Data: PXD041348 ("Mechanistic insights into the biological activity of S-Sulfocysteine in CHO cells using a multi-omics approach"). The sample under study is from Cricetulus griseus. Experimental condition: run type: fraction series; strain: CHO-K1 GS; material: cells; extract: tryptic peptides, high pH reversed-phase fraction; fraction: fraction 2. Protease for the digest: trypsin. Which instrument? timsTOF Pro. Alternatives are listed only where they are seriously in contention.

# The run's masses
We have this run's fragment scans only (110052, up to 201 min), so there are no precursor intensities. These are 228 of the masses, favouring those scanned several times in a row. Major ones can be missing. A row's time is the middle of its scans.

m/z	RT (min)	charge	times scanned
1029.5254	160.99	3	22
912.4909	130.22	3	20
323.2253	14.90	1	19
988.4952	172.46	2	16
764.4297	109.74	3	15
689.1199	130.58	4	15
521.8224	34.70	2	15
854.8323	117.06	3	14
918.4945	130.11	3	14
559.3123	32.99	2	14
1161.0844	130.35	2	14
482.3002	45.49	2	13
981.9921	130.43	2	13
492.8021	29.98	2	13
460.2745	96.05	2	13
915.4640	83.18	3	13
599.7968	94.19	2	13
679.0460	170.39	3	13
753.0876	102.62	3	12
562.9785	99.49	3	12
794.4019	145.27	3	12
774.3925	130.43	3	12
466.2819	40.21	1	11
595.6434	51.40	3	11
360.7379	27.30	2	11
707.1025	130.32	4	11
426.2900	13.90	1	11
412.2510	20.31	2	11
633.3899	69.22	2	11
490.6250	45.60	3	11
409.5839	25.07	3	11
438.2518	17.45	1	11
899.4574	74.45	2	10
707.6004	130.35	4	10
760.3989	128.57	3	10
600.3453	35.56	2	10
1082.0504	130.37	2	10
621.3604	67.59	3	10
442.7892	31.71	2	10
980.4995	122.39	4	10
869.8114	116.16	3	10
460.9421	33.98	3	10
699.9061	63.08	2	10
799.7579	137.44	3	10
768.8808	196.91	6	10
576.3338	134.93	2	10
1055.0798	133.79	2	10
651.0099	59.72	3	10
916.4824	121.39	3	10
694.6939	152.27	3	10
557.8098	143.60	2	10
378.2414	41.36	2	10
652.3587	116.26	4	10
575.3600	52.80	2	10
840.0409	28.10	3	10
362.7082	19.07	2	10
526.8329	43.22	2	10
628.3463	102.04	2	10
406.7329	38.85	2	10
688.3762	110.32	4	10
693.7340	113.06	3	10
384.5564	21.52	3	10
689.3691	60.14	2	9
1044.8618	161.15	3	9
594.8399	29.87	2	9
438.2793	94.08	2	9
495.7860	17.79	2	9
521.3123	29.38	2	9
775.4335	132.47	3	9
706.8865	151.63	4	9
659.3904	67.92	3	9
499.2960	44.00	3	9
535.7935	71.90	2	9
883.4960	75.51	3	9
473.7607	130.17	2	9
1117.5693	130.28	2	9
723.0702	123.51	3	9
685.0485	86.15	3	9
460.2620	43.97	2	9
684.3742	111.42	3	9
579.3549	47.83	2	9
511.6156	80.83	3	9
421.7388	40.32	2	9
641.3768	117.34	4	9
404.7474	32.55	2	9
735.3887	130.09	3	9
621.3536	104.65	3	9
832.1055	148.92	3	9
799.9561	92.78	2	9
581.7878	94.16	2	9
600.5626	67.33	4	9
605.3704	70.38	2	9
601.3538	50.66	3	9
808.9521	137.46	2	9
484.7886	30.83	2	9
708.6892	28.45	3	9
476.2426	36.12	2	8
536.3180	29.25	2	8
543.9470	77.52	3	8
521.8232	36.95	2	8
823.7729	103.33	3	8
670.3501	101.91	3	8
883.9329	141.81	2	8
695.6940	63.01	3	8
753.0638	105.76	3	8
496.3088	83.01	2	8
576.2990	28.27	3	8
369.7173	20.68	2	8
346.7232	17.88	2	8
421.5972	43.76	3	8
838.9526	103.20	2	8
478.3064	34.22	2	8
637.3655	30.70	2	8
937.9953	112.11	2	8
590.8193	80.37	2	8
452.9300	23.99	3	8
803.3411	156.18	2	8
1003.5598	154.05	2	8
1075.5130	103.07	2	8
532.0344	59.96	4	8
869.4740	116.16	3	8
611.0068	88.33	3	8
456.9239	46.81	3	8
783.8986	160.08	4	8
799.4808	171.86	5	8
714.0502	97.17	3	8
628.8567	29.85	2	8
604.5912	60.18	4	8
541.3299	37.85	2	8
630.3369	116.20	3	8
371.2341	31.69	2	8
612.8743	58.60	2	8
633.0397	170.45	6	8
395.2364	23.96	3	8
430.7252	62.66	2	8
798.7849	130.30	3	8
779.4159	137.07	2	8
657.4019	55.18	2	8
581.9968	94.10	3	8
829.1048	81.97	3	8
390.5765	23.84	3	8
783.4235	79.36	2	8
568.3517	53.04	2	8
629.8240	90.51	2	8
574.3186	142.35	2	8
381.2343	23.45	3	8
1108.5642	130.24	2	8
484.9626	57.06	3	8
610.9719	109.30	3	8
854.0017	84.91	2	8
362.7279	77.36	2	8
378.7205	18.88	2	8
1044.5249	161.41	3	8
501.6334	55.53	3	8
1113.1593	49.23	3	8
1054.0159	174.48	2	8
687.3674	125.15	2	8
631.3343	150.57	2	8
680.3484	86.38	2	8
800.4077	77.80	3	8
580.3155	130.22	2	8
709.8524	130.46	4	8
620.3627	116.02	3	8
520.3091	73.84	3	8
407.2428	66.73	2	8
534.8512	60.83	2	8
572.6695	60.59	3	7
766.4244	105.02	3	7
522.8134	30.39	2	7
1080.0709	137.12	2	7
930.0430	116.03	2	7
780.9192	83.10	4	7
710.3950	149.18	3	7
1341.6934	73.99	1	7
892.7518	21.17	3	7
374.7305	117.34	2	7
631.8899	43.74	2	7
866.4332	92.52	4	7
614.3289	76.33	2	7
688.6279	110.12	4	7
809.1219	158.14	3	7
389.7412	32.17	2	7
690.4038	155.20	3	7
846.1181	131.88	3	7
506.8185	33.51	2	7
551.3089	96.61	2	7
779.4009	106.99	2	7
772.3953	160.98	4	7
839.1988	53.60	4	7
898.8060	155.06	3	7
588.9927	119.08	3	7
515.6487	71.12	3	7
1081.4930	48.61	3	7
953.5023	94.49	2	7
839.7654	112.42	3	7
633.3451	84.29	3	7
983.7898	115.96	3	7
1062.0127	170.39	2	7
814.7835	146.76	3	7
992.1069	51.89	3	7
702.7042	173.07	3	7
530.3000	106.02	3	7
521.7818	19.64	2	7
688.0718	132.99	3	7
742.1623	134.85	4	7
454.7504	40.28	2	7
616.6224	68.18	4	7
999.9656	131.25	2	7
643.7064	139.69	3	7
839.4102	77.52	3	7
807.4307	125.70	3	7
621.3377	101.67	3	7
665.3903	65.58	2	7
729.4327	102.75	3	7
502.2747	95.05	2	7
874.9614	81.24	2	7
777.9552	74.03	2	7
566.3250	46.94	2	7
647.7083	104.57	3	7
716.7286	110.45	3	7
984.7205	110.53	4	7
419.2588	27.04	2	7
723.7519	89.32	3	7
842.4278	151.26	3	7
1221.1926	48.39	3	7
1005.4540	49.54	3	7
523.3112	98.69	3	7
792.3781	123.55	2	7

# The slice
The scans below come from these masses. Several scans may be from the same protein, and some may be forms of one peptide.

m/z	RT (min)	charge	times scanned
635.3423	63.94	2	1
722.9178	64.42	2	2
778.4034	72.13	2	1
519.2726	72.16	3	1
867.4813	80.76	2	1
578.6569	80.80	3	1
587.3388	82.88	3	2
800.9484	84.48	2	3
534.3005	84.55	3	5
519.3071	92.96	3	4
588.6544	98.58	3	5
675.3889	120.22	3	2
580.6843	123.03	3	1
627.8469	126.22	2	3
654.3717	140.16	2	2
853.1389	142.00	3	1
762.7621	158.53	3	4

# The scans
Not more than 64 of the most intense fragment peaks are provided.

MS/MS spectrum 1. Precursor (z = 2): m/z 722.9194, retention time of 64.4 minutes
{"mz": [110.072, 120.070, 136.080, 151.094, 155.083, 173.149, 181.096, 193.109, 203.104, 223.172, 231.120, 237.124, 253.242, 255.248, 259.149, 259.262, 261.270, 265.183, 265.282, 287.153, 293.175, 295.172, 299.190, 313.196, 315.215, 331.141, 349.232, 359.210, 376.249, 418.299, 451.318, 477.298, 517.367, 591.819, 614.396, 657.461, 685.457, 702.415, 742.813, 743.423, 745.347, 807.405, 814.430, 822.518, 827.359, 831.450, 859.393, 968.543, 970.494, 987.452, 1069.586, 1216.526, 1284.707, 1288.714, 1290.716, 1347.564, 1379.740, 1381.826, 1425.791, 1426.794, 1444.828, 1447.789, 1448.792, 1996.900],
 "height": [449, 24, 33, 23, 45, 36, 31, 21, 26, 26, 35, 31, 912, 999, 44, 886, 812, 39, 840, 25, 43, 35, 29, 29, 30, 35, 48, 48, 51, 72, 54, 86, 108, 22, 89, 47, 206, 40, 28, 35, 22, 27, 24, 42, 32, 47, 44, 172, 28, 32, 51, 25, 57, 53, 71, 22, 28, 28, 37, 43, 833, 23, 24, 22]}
Hits:
1. [+304.2071]-ATPGAEYK[+304.2071] - good, 90%
From: RRP12-like protein (I79_003416, G3GZW7)
Peak labels: b1 376.249, y1 451.318, b2 477.298, b5 702.415, y3 743.423, b6 831.450, y6 968.543, y7 1069.586, precursor 1444.828
Further peaks fit a co-eluting peptide: [+304.2071]-IVPAHMNDQNQEEPSR, 3+, precursor 723.69. Ions: b2 517.367, b4 685.457, y6 745.347, b5 822.518, y7 859.393, y8 987.452, y11 1347.564

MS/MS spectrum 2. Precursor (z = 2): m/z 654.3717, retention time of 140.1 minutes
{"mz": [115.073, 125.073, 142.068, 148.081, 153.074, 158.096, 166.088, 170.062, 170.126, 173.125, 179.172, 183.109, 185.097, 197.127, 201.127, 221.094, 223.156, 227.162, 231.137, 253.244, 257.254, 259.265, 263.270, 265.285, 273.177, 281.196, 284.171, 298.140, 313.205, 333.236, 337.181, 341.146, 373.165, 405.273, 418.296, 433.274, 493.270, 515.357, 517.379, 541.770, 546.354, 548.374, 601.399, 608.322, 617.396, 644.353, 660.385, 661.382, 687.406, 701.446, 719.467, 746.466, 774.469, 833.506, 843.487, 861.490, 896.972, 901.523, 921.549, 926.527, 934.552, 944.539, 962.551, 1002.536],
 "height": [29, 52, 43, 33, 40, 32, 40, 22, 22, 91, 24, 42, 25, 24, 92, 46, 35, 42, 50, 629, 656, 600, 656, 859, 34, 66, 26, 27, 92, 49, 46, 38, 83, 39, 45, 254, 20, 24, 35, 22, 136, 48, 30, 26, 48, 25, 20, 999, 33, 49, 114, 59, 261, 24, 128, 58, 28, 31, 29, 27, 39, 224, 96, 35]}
Hits:
1. [+304.2071]-QIDLSTVDL - good, 95%
From: Mesencephalic astrocyte-derived neurotrophic factor (I79_006608, G3H8A8)
Peak labels: a1 405.273, b1 433.274, b2 546.354, b3-17 644.353, b3 661.382, b4 774.469, a5 833.506, b5-18 843.487, b5 861.490, a6 934.552, b6-18 944.539, b6 962.551

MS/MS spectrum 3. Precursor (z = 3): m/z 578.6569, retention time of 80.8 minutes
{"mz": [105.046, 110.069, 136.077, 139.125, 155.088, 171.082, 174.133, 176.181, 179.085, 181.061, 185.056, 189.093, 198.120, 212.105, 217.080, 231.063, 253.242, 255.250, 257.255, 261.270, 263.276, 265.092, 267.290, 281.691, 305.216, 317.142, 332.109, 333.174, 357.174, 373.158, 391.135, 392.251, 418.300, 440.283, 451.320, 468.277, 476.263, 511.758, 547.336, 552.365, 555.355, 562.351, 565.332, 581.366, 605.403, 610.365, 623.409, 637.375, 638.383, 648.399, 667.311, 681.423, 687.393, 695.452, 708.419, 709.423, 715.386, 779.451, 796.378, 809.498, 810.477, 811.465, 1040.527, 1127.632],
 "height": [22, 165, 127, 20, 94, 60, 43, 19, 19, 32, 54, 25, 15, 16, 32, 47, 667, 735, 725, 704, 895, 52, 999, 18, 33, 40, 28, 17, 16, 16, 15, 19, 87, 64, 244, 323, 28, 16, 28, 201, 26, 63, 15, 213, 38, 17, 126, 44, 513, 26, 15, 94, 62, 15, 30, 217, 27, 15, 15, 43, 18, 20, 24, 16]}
Hits:
1. [+304.2071]-YIGATDDAATK[+304.2071] - firm, 99%
From: Mesencephalic astrocyte-derived neurotrophic factor (I79_006608, G3H8A8)
Peak labels: immonium Y 136.077, cleaved tag 305.216, internal TDD 332.109, a1 440.283, y1 451.320, b1 468.277, y2 552.365, b2 581.366, y3-18 605.403, y3 623.409, b3 638.383, a4 681.423, b4 709.423, b5 810.477, b7 1040.527

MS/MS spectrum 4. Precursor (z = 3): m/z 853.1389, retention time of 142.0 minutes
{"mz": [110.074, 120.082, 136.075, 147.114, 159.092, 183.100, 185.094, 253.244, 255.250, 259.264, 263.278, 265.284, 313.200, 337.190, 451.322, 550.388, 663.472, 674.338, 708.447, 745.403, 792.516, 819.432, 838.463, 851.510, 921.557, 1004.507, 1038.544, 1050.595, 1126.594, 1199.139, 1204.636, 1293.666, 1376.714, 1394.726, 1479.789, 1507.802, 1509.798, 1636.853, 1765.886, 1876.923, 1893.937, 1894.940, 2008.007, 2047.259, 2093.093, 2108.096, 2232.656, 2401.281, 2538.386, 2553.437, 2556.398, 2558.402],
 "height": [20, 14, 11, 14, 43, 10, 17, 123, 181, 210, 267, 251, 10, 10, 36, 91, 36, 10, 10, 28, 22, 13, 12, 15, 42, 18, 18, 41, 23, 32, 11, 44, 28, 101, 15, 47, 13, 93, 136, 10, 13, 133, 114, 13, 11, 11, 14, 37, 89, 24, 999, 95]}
Hits:
1. [+304.2071]-DRDVTFSPATIEEELVK[+304.2071] - firm, 99%
From: Mesencephalic astrocyte-derived neurotrophic factor (I79_006608, G3H8A8)
Peak labels: immonium F 120.082, y1 451.322, y2 550.388, y3 663.472, b3-17 674.338, b11-18(2+) 745.403, y4 792.516, y5 921.557, b15(2+) 1004.507, b6 1038.544, y6 1050.595, b8-18 1204.636, b9 1293.666, b10-18 1376.714, b10 1394.726, b11 1507.802, b12 1636.853, b13 1765.886, b14-18 1876.923, b14 1894.940, b15 2008.007

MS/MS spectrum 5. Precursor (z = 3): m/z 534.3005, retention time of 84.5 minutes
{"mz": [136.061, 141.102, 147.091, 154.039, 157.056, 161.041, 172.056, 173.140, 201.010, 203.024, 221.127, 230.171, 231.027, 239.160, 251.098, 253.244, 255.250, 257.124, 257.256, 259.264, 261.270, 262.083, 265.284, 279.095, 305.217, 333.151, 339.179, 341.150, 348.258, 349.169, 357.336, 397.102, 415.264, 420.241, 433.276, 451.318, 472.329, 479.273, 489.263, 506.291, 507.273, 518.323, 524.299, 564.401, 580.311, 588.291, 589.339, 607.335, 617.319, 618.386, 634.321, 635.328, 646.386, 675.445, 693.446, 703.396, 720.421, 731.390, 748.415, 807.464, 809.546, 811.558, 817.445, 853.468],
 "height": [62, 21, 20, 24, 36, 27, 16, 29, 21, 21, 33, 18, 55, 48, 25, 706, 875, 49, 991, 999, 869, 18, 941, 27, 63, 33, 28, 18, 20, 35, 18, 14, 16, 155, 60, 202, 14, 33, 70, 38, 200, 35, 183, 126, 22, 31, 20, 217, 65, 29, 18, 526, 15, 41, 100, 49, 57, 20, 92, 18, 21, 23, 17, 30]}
Hits:
1. [+304.2071]-DSQIC[+57.0215]ELK[+304.2071] - firm, 99%
From: Mesencephalic astrocyte-derived neurotrophic factor (I79_006608, G3H8A8)
Peak labels: b1 420.241, y1 451.318, a2 479.273, b2-18 489.263, b2 507.273, y2 564.401, a3 607.335, b3-18 617.319, b3 635.328, y3 693.446, a4 720.421, b4-17 731.390, b4 748.415, y4 853.468

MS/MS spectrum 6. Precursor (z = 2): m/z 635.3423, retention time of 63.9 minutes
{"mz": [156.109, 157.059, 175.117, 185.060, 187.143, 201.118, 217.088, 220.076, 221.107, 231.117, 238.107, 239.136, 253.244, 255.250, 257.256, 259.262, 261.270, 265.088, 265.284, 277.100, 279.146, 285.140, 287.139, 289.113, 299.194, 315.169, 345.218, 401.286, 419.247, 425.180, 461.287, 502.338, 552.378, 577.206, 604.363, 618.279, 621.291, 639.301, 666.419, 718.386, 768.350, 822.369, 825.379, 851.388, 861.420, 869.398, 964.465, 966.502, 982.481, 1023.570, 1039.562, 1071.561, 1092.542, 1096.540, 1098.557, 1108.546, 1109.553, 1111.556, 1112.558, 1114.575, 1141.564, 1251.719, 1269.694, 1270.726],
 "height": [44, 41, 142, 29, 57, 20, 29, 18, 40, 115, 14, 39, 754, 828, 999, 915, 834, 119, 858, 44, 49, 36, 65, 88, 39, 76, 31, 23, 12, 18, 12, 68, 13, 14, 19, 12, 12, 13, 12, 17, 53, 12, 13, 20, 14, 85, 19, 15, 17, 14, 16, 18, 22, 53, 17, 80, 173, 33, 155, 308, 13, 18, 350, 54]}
Hits:
1. [+304.2071]-SC[+57.0215]SETLLR - good, 90%
From: RRP12-like protein (I79_003416, G3GZW7)
Peak labels: y1 175.117, y3 401.286, y4 502.338, b3-18 621.291, b3 639.301, b4 768.350, b5-18 851.388, b5 869.398, b6-18 964.465, b6 982.481

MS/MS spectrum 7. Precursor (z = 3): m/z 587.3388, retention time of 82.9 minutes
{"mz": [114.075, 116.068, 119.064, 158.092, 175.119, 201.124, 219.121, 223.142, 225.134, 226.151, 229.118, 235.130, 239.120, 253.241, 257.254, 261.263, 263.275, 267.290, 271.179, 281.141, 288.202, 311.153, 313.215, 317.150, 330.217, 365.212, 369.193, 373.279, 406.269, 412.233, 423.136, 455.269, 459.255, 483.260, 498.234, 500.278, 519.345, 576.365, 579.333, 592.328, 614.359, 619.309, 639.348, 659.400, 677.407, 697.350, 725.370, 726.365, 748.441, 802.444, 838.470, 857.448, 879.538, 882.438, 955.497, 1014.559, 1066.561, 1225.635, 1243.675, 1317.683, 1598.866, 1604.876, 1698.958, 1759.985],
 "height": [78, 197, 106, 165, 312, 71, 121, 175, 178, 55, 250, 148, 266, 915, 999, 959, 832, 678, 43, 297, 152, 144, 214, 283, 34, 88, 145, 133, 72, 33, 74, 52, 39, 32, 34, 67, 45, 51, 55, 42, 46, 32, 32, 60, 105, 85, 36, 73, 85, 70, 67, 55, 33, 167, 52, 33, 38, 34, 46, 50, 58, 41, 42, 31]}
Hits:
1. [+304.2071]-TLGTAINERPDLR - good, 90%
From: RRP12-like protein (I79_003416, G3GZW7)
Peak labels: y1-17 158.092, y1 175.119, y2-17 271.179, y2 288.202, b1 406.269, y4-17 483.260, y4 500.278, b2 519.345, b3 576.365, y5-17 639.348, b4-18 659.400, b4 677.407, b5 748.441, y7-17 882.438, y9-17 1066.561, b9-17 1243.675, precursor 1759.985

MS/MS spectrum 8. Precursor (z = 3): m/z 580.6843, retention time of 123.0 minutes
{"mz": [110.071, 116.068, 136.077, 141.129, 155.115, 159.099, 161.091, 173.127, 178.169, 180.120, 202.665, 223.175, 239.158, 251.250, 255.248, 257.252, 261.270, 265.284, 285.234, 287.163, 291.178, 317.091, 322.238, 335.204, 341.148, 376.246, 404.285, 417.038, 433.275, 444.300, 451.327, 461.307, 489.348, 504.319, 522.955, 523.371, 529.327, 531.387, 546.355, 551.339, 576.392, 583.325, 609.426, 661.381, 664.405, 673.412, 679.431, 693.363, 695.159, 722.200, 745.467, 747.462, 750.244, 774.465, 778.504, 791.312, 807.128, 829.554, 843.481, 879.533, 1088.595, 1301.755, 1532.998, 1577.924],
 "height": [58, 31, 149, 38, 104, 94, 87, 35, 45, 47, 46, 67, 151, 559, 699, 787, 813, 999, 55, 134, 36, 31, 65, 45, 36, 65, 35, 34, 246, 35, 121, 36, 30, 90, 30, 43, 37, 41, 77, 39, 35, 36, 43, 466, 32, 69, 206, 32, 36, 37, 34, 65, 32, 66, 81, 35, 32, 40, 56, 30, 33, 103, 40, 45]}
Against scan 2, the neutral mass is about 432.30 Da heavier. The peaks in common include that scan's b1, b2, b3 and b4.
Hits:
1. [+304.2071]-QIDLSTVDLK[+304.2071] - firm, 99%
From: Mesencephalic astrocyte-derived neurotrophic factor (I79_006608, G3H8A8)
Peak labels: b1 433.275, y1 451.327, b2-17 529.327, b2 546.355, b3 661.381, y3 679.431, b4 774.465, y4 778.504, b5-18 843.481, y5 879.533

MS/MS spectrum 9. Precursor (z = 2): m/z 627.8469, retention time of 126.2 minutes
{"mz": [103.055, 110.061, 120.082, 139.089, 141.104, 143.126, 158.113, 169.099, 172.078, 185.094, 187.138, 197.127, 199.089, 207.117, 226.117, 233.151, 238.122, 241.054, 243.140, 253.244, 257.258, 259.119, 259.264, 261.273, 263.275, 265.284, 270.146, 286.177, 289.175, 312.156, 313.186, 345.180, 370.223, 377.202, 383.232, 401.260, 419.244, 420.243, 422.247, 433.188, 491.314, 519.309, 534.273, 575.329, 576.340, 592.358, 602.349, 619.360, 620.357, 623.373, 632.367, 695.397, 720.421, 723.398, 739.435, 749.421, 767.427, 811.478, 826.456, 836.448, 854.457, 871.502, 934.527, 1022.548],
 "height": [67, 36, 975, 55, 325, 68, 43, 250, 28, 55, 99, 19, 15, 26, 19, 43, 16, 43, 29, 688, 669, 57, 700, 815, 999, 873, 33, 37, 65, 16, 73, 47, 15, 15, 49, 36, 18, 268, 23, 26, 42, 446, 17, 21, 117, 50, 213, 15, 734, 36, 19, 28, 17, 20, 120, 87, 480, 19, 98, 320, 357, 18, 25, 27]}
Hits:
1. [+304.2071]-DVTFSPATI - firm, 99%
From: Mesencephalic astrocyte-derived neurotrophic factor (I79_006608, G3H8A8)
Peak labels: immonium F 120.082, y2 233.151, internal PAT 270.146, y3-18 286.177, y4-18 383.232, b1 420.243, a2 491.314, b2 519.309, a3 592.358, b3-18 602.349, b3 620.357, a4 739.435, b4-18 749.421, b4 767.427, b5-18 836.448, b5 854.457, b7 1022.548

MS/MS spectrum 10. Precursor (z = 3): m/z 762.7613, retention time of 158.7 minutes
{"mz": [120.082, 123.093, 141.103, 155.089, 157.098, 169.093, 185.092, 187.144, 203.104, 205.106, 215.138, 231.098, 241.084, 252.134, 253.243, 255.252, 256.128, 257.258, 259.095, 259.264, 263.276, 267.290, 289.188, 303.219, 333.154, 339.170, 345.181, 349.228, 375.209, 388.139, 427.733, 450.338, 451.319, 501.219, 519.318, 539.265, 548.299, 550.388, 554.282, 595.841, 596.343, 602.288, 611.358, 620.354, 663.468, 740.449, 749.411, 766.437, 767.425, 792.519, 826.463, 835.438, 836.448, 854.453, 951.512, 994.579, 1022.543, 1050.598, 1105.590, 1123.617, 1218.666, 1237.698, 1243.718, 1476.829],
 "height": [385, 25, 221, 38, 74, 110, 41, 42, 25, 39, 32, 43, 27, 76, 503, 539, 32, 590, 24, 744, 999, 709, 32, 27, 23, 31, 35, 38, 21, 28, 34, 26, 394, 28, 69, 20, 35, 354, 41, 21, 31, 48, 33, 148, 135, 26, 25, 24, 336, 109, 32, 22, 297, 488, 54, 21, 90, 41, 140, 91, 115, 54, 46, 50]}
Compared with scan 4, the neutral mass is about 271.13 Da lighter. The peaks in common include that scan's y1, y2, y3, y4 and y6. Shifted by that mass: scan 4's b6 to 767.425 (b4 here), b9 to 1022.543 (b7 here), b10 to 1123.617 (b8 here).
Hits:
1. [+304.2071]-DVTFSPATIEEELVK[+304.2071] - firm, 99%
From: Mesencephalic astrocyte-derived neurotrophic factor (I79_006608, G3H8A8)
Peak labels: immonium F 120.082, internal SPA 256.128, y1 451.319, internal IEEE 501.219, b2 519.318, y2 550.388, b3 620.354, y3 663.468, b4-18 749.411, b4 767.425, y4 792.519, a5 826.463, b5-18 836.448, b5 854.453, b6 951.512, b7 1022.543, y6 1050.598, b8-18 1105.590, b8 1123.617, b9-18 1218.666

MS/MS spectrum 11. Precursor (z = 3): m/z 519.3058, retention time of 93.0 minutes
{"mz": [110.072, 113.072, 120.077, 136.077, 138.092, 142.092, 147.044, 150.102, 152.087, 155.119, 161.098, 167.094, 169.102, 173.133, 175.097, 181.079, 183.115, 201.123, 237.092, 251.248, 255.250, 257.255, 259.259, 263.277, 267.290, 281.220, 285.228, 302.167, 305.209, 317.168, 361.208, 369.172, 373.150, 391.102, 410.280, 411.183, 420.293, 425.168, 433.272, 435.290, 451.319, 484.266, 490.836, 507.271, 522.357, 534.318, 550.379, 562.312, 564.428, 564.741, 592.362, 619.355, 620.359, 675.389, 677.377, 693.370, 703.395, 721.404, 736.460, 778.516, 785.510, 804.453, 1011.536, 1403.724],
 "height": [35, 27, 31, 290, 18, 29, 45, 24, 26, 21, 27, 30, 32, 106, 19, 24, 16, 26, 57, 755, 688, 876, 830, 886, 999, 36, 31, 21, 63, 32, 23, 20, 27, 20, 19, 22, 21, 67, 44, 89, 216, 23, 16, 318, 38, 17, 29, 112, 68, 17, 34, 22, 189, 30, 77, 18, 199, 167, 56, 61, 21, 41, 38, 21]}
Hits:
1. [+304.2071]-SDLTVDAVK[+304.2071] - good, 90%
From: RRP12-like protein (I79_003416, G3GZW7)
Peak labels: y1 451.319, b2 507.271, y2 550.379, a3 592.362, b3 620.359, b4-18 703.395, b4 721.404, y4 736.460

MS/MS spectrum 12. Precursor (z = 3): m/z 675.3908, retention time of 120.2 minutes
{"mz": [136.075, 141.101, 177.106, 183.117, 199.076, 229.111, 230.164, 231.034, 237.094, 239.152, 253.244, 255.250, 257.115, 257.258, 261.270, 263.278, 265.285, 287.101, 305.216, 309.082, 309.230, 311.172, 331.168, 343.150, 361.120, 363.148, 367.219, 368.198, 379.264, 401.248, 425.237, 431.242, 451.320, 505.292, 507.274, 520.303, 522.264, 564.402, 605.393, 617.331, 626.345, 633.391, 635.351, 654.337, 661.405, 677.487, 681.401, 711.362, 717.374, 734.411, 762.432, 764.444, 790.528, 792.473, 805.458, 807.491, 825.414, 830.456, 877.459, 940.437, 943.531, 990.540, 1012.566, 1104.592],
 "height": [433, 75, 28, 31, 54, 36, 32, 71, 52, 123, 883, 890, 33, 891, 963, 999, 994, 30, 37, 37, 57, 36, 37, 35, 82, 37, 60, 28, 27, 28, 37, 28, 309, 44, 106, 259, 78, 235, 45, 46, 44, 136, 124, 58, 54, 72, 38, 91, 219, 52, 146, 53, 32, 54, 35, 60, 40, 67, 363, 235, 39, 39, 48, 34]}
Hits:
1. [+304.2071]-SQIEDLNENLLK[+304.2071] - firm, 99%
From: Centrosomal protein of 290 kDa isoform X1 (Cep290, A0A9J7HCC5)
Peak labels: cleaved tag 305.216, y1 451.320, b2 520.303, y2 564.402, a3 605.393, b3 633.391, y3 677.487, b4 762.432, b5 877.459, b6 990.540, b7 1104.592

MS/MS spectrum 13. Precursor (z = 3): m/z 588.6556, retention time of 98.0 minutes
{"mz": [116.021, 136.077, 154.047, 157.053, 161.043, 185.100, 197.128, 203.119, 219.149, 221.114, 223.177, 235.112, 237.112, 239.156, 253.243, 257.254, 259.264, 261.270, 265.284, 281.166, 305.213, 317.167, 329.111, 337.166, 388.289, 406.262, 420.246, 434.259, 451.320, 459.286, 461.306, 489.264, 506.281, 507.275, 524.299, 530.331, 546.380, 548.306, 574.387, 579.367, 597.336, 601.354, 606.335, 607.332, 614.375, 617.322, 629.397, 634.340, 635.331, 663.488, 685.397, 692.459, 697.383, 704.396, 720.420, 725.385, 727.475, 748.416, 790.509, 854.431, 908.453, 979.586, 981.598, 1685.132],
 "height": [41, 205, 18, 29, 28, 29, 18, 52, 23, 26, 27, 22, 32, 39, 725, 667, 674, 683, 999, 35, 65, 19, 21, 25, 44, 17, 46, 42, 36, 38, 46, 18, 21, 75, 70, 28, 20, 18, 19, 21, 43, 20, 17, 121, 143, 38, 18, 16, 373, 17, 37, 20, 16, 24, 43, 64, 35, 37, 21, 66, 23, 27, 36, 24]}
Relative to scan 5, the neutral mass is about 163.07 Da heavier. Shared peaks include that scan's b1, b2, b3 and b4. Moved by the same mass: that scan's y1 to 614.375 (y2 here), y2 to 727.475 (y3 here).
Hits:
1. [+304.2071]-DSQIC[+57.0215]ELK[+304.2071]Y - firm, 99%
From: Mesencephalic astrocyte-derived neurotrophic factor (I79_006608, G3H8A8)
Peak labels: immonium Y 136.077, cleaved tag 305.213, b1 420.246, b2-18 489.264, b2 507.275, a3 607.332, y2 614.375, b3-18 617.322, b3 635.331, a4 720.420, y3 727.475, b4 748.416, b5 908.453

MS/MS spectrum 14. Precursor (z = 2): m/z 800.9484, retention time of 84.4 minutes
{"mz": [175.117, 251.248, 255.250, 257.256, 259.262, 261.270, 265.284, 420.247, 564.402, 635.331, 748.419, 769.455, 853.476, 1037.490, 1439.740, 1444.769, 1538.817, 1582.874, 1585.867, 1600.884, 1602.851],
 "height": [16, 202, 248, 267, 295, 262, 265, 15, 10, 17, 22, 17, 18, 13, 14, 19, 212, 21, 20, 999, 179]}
Same neutral mass as scan 5, in a different charge state and at about the same time. Shared peaks include scan 5's b1, b3, b4, y2 and y4.
Hits:
1. [+304.2071]-DSQIC[+57.0215]ELK[+304.2071] - good, 90%
From: Mesencephalic astrocyte-derived neurotrophic factor (I79_006608, G3H8A8)
Peak labels: b1 420.247, y2 564.402, b3 635.331, b4 748.419, y4 853.476, b6 1037.490, precursor 1600.884

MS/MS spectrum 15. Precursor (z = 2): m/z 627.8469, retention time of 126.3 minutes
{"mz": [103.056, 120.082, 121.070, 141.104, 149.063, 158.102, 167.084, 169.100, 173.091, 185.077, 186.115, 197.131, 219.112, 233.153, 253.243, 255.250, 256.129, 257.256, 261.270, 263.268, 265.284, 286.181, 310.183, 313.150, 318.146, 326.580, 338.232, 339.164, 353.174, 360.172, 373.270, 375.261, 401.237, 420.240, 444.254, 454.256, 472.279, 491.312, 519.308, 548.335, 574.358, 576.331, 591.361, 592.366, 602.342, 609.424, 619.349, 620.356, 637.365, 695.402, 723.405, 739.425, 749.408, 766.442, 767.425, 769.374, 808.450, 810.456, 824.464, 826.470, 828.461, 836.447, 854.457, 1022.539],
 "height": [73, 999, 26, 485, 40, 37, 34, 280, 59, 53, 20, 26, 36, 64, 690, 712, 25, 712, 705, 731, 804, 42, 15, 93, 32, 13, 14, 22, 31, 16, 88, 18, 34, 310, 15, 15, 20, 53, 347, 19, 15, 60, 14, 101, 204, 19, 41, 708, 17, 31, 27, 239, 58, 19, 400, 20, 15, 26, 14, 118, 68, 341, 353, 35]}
The same precursor as scan 9 and at about the same time. Recurring here: that scan's b1, b2, b3, b4, b5 and b7.
Hits:
1. [+304.2071]-DVTFSPATI - firm, 99%
From: Mesencephalic astrocyte-derived neurotrophic factor (I79_006608, G3H8A8)
Peak labels: immonium F 120.082, internal SPA 256.129, y4 401.237, b1 420.240, a2 491.312, b2 519.308, a3 592.366, b3-18 602.342, b3 620.356, a4 739.425, b4-18 749.408, b4 767.425, b5-18 836.447, b5 854.457, b7 1022.539

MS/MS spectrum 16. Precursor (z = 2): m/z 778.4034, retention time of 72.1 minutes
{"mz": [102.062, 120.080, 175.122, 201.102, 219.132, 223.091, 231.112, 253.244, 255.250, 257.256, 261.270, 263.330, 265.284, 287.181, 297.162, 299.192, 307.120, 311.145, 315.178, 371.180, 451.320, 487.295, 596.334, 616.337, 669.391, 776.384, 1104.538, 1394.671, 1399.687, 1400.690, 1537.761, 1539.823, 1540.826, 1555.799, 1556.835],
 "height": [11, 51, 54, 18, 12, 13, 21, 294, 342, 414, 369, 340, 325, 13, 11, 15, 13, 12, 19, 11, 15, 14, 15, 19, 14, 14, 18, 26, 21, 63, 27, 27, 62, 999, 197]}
Hits:
1. [+304.2071]-FGSSQEEALQR - good, 90%
From: RRP12-like protein (I79_003416, G3GZW7)
Peak labels: immonium F 120.080, y1 175.122, y4 487.295, b3 596.334, y5 616.337, y10 1104.538, precursor 1555.799

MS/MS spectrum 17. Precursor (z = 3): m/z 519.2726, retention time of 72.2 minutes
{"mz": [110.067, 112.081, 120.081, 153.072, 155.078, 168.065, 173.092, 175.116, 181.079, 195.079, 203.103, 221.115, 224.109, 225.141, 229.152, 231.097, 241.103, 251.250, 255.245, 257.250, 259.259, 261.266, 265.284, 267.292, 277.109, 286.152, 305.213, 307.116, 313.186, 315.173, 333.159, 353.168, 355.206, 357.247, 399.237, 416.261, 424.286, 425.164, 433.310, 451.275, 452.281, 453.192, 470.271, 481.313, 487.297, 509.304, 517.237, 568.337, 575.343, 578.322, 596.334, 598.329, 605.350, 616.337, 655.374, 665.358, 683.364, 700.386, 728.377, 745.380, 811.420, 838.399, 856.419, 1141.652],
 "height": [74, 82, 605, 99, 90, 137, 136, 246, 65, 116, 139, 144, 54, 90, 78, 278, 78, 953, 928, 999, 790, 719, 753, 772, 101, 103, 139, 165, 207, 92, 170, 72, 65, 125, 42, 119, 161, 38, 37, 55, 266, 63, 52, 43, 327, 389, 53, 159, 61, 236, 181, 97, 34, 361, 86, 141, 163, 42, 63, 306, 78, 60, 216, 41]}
The same neutral mass as scan 16, at another charge and at about the same time. Shared peaks include scan 16's b3, y1, y4 and y5.
Hits:
1. [+304.2071]-FGSSQEEALQR - firm, 99%
From: RRP12-like protein (I79_003416, G3GZW7)
Peak labels: immonium F 120.081, y1 175.116, y2-17 286.152, cleaved tag 305.213, internal ALQ 313.186, y3-17 399.237, y3 416.261, a1 424.286, b1 452.281, y4-17 470.271, a2 481.313, y4 487.297, b2 509.304, a3 568.337, b3-18 578.322, b3 596.334, y5-18 598.329, y5 616.337, a4 655.374, b4-18 665.358, b4 683.364, y6 745.380, b5 811.420, y7-17 856.419

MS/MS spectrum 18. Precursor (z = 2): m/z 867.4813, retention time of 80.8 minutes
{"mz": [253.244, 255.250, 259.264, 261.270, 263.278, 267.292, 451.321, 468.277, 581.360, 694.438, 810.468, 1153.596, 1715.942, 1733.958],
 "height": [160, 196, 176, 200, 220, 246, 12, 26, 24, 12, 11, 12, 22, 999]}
Same neutral mass as scan 3, at another charge and at about the same time. Recurring here: that scan's b1, b2, b5 and y1.
Hits:
1. [+304.2071]-YIGATDDAATK[+304.2071] - good, 90%
From: Mesencephalic astrocyte-derived neurotrophic factor (I79_006608, G3H8A8)
Peak labels: y1 451.321, b1 468.277, b2 581.360, y4 694.438, b5 810.468, y9 1153.596, precursor 1733.958

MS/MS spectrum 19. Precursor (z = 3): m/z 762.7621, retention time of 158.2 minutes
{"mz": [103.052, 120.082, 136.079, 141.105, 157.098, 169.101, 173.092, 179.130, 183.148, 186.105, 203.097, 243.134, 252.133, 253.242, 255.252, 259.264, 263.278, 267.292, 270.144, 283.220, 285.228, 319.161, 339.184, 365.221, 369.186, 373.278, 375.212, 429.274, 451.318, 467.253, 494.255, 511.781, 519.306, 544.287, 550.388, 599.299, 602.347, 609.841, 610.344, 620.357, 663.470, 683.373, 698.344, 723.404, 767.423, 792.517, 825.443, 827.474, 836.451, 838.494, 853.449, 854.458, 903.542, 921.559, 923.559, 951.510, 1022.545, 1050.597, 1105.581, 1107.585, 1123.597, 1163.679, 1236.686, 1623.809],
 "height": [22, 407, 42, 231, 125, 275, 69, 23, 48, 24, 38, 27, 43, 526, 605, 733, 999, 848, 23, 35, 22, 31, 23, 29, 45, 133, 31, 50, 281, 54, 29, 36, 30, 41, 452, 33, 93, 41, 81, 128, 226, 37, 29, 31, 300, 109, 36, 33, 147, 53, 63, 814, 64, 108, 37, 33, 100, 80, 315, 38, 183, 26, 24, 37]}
Same precursor as scan 10. Shared peaks include that scan's b6, b7, b8, y1, y2, y3, y4 and y6.
Hits:
1. [+304.2071]-DVTFSPATIEEELVK[+304.2071] - firm, 99%
From: Mesencephalic astrocyte-derived neurotrophic factor (I79_006608, G3H8A8)
Peak labels: immonium F 120.082, internal AT 173.092, internal IE 243.134, internal PAT-18 252.133, internal PAT 270.144, y1 451.318, b2 519.306, y2 550.388, b3-18 602.347, b3 620.357, y3 663.470, b4 767.423, y4 792.517, y12-17(2+) 825.443, b5-18 836.451, b5 854.458, y5-18 903.542, y5 921.559, b6 951.510, b7 1022.545, y6 1050.597, b8-18 1105.581, b8 1123.597, y7 1163.679, b9 1236.686, b12 1623.809

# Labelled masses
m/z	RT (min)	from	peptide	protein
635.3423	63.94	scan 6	[+304.2071]-SC[+57.0215]SETLLR	RRP12-like protein (G3GZW7)
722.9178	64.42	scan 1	[+304.2071]-ATPGAEYK[+304.2071]	RRP12-like protein (G3GZW7)
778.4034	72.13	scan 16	[+304.2071]-FGSSQEEALQR	RRP12-like protein (G3GZW7)
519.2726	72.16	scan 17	[+304.2071]-FGSSQEEALQR	RRP12-like protein (G3GZW7)
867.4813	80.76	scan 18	[+304.2071]-YIGATDDAATK[+304.2071]	Mesencephalic astrocyte-derived neurotrophic factor (G3H8A8)
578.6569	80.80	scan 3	[+304.2071]-YIGATDDAATK[+304.2071]	Mesencephalic astrocyte-derived neurotrophic factor (G3H8A8)
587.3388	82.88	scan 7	[+304.2071]-TLGTAINERPDLR	RRP12-like protein (G3GZW7)
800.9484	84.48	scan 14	[+304.2071]-DSQIC[+57.0215]ELK[+304.2071]	Mesencephalic astrocyte-derived neurotrophic factor (G3H8A8)
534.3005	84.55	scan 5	[+304.2071]-DSQIC[+57.0215]ELK[+304.2071]	Mesencephalic astrocyte-derived neurotrophic factor (G3H8A8)
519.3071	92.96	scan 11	[+304.2071]-SDLTVDAVK[+304.2071]	RRP12-like protein (G3GZW7)
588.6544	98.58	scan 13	[+304.2071]-DSQIC[+57.0215]ELK[+304.2071]Y	Mesencephalic astrocyte-derived neurotrophic factor (G3H8A8)
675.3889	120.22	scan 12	[+304.2071]-SQIEDLNENLLK[+304.2071]	Cep290
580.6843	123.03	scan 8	[+304.2071]-QIDLSTVDLK[+304.2071]	Mesencephalic astrocyte-derived neurotrophic factor (G3H8A8)
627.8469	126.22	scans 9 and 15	[+304.2071]-DVTFSPATI	Mesencephalic astrocyte-derived neurotrophic factor (G3H8A8)
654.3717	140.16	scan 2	[+304.2071]-QIDLSTVDL	Mesencephalic astrocyte-derived neurotrophic factor (G3H8A8)
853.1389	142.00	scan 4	[+304.2071]-DRDVTFSPATIEEELVK[+304.2071]	Mesencephalic astrocyte-derived neurotrophic factor (G3H8A8)
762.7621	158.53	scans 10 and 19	[+304.2071]-DVTFSPATIEEELVK[+304.2071]	Mesencephalic astrocyte-derived neurotrophic factor (G3H8A8)

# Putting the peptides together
- Scans 1, 6, 7, 11, 16 and 17: 5 peptides of RRP12-like protein (I79_003416, G3GZW7). These scans cover residues 146-154, 423-430, 744-756, 989-999 and 1320-1327 of its 1390 residues.
- Scans 2, 3, 4, 5, 8, 9, 10, 13, 14, 15, 18 and 19: 8 peptides of Mesencephalic astrocyte-derived neurotrophic factor (I79_006608, G3H8A8). These scans cover residues 81-97, 112-122, 148-156 and 159-168 of its 217 residues.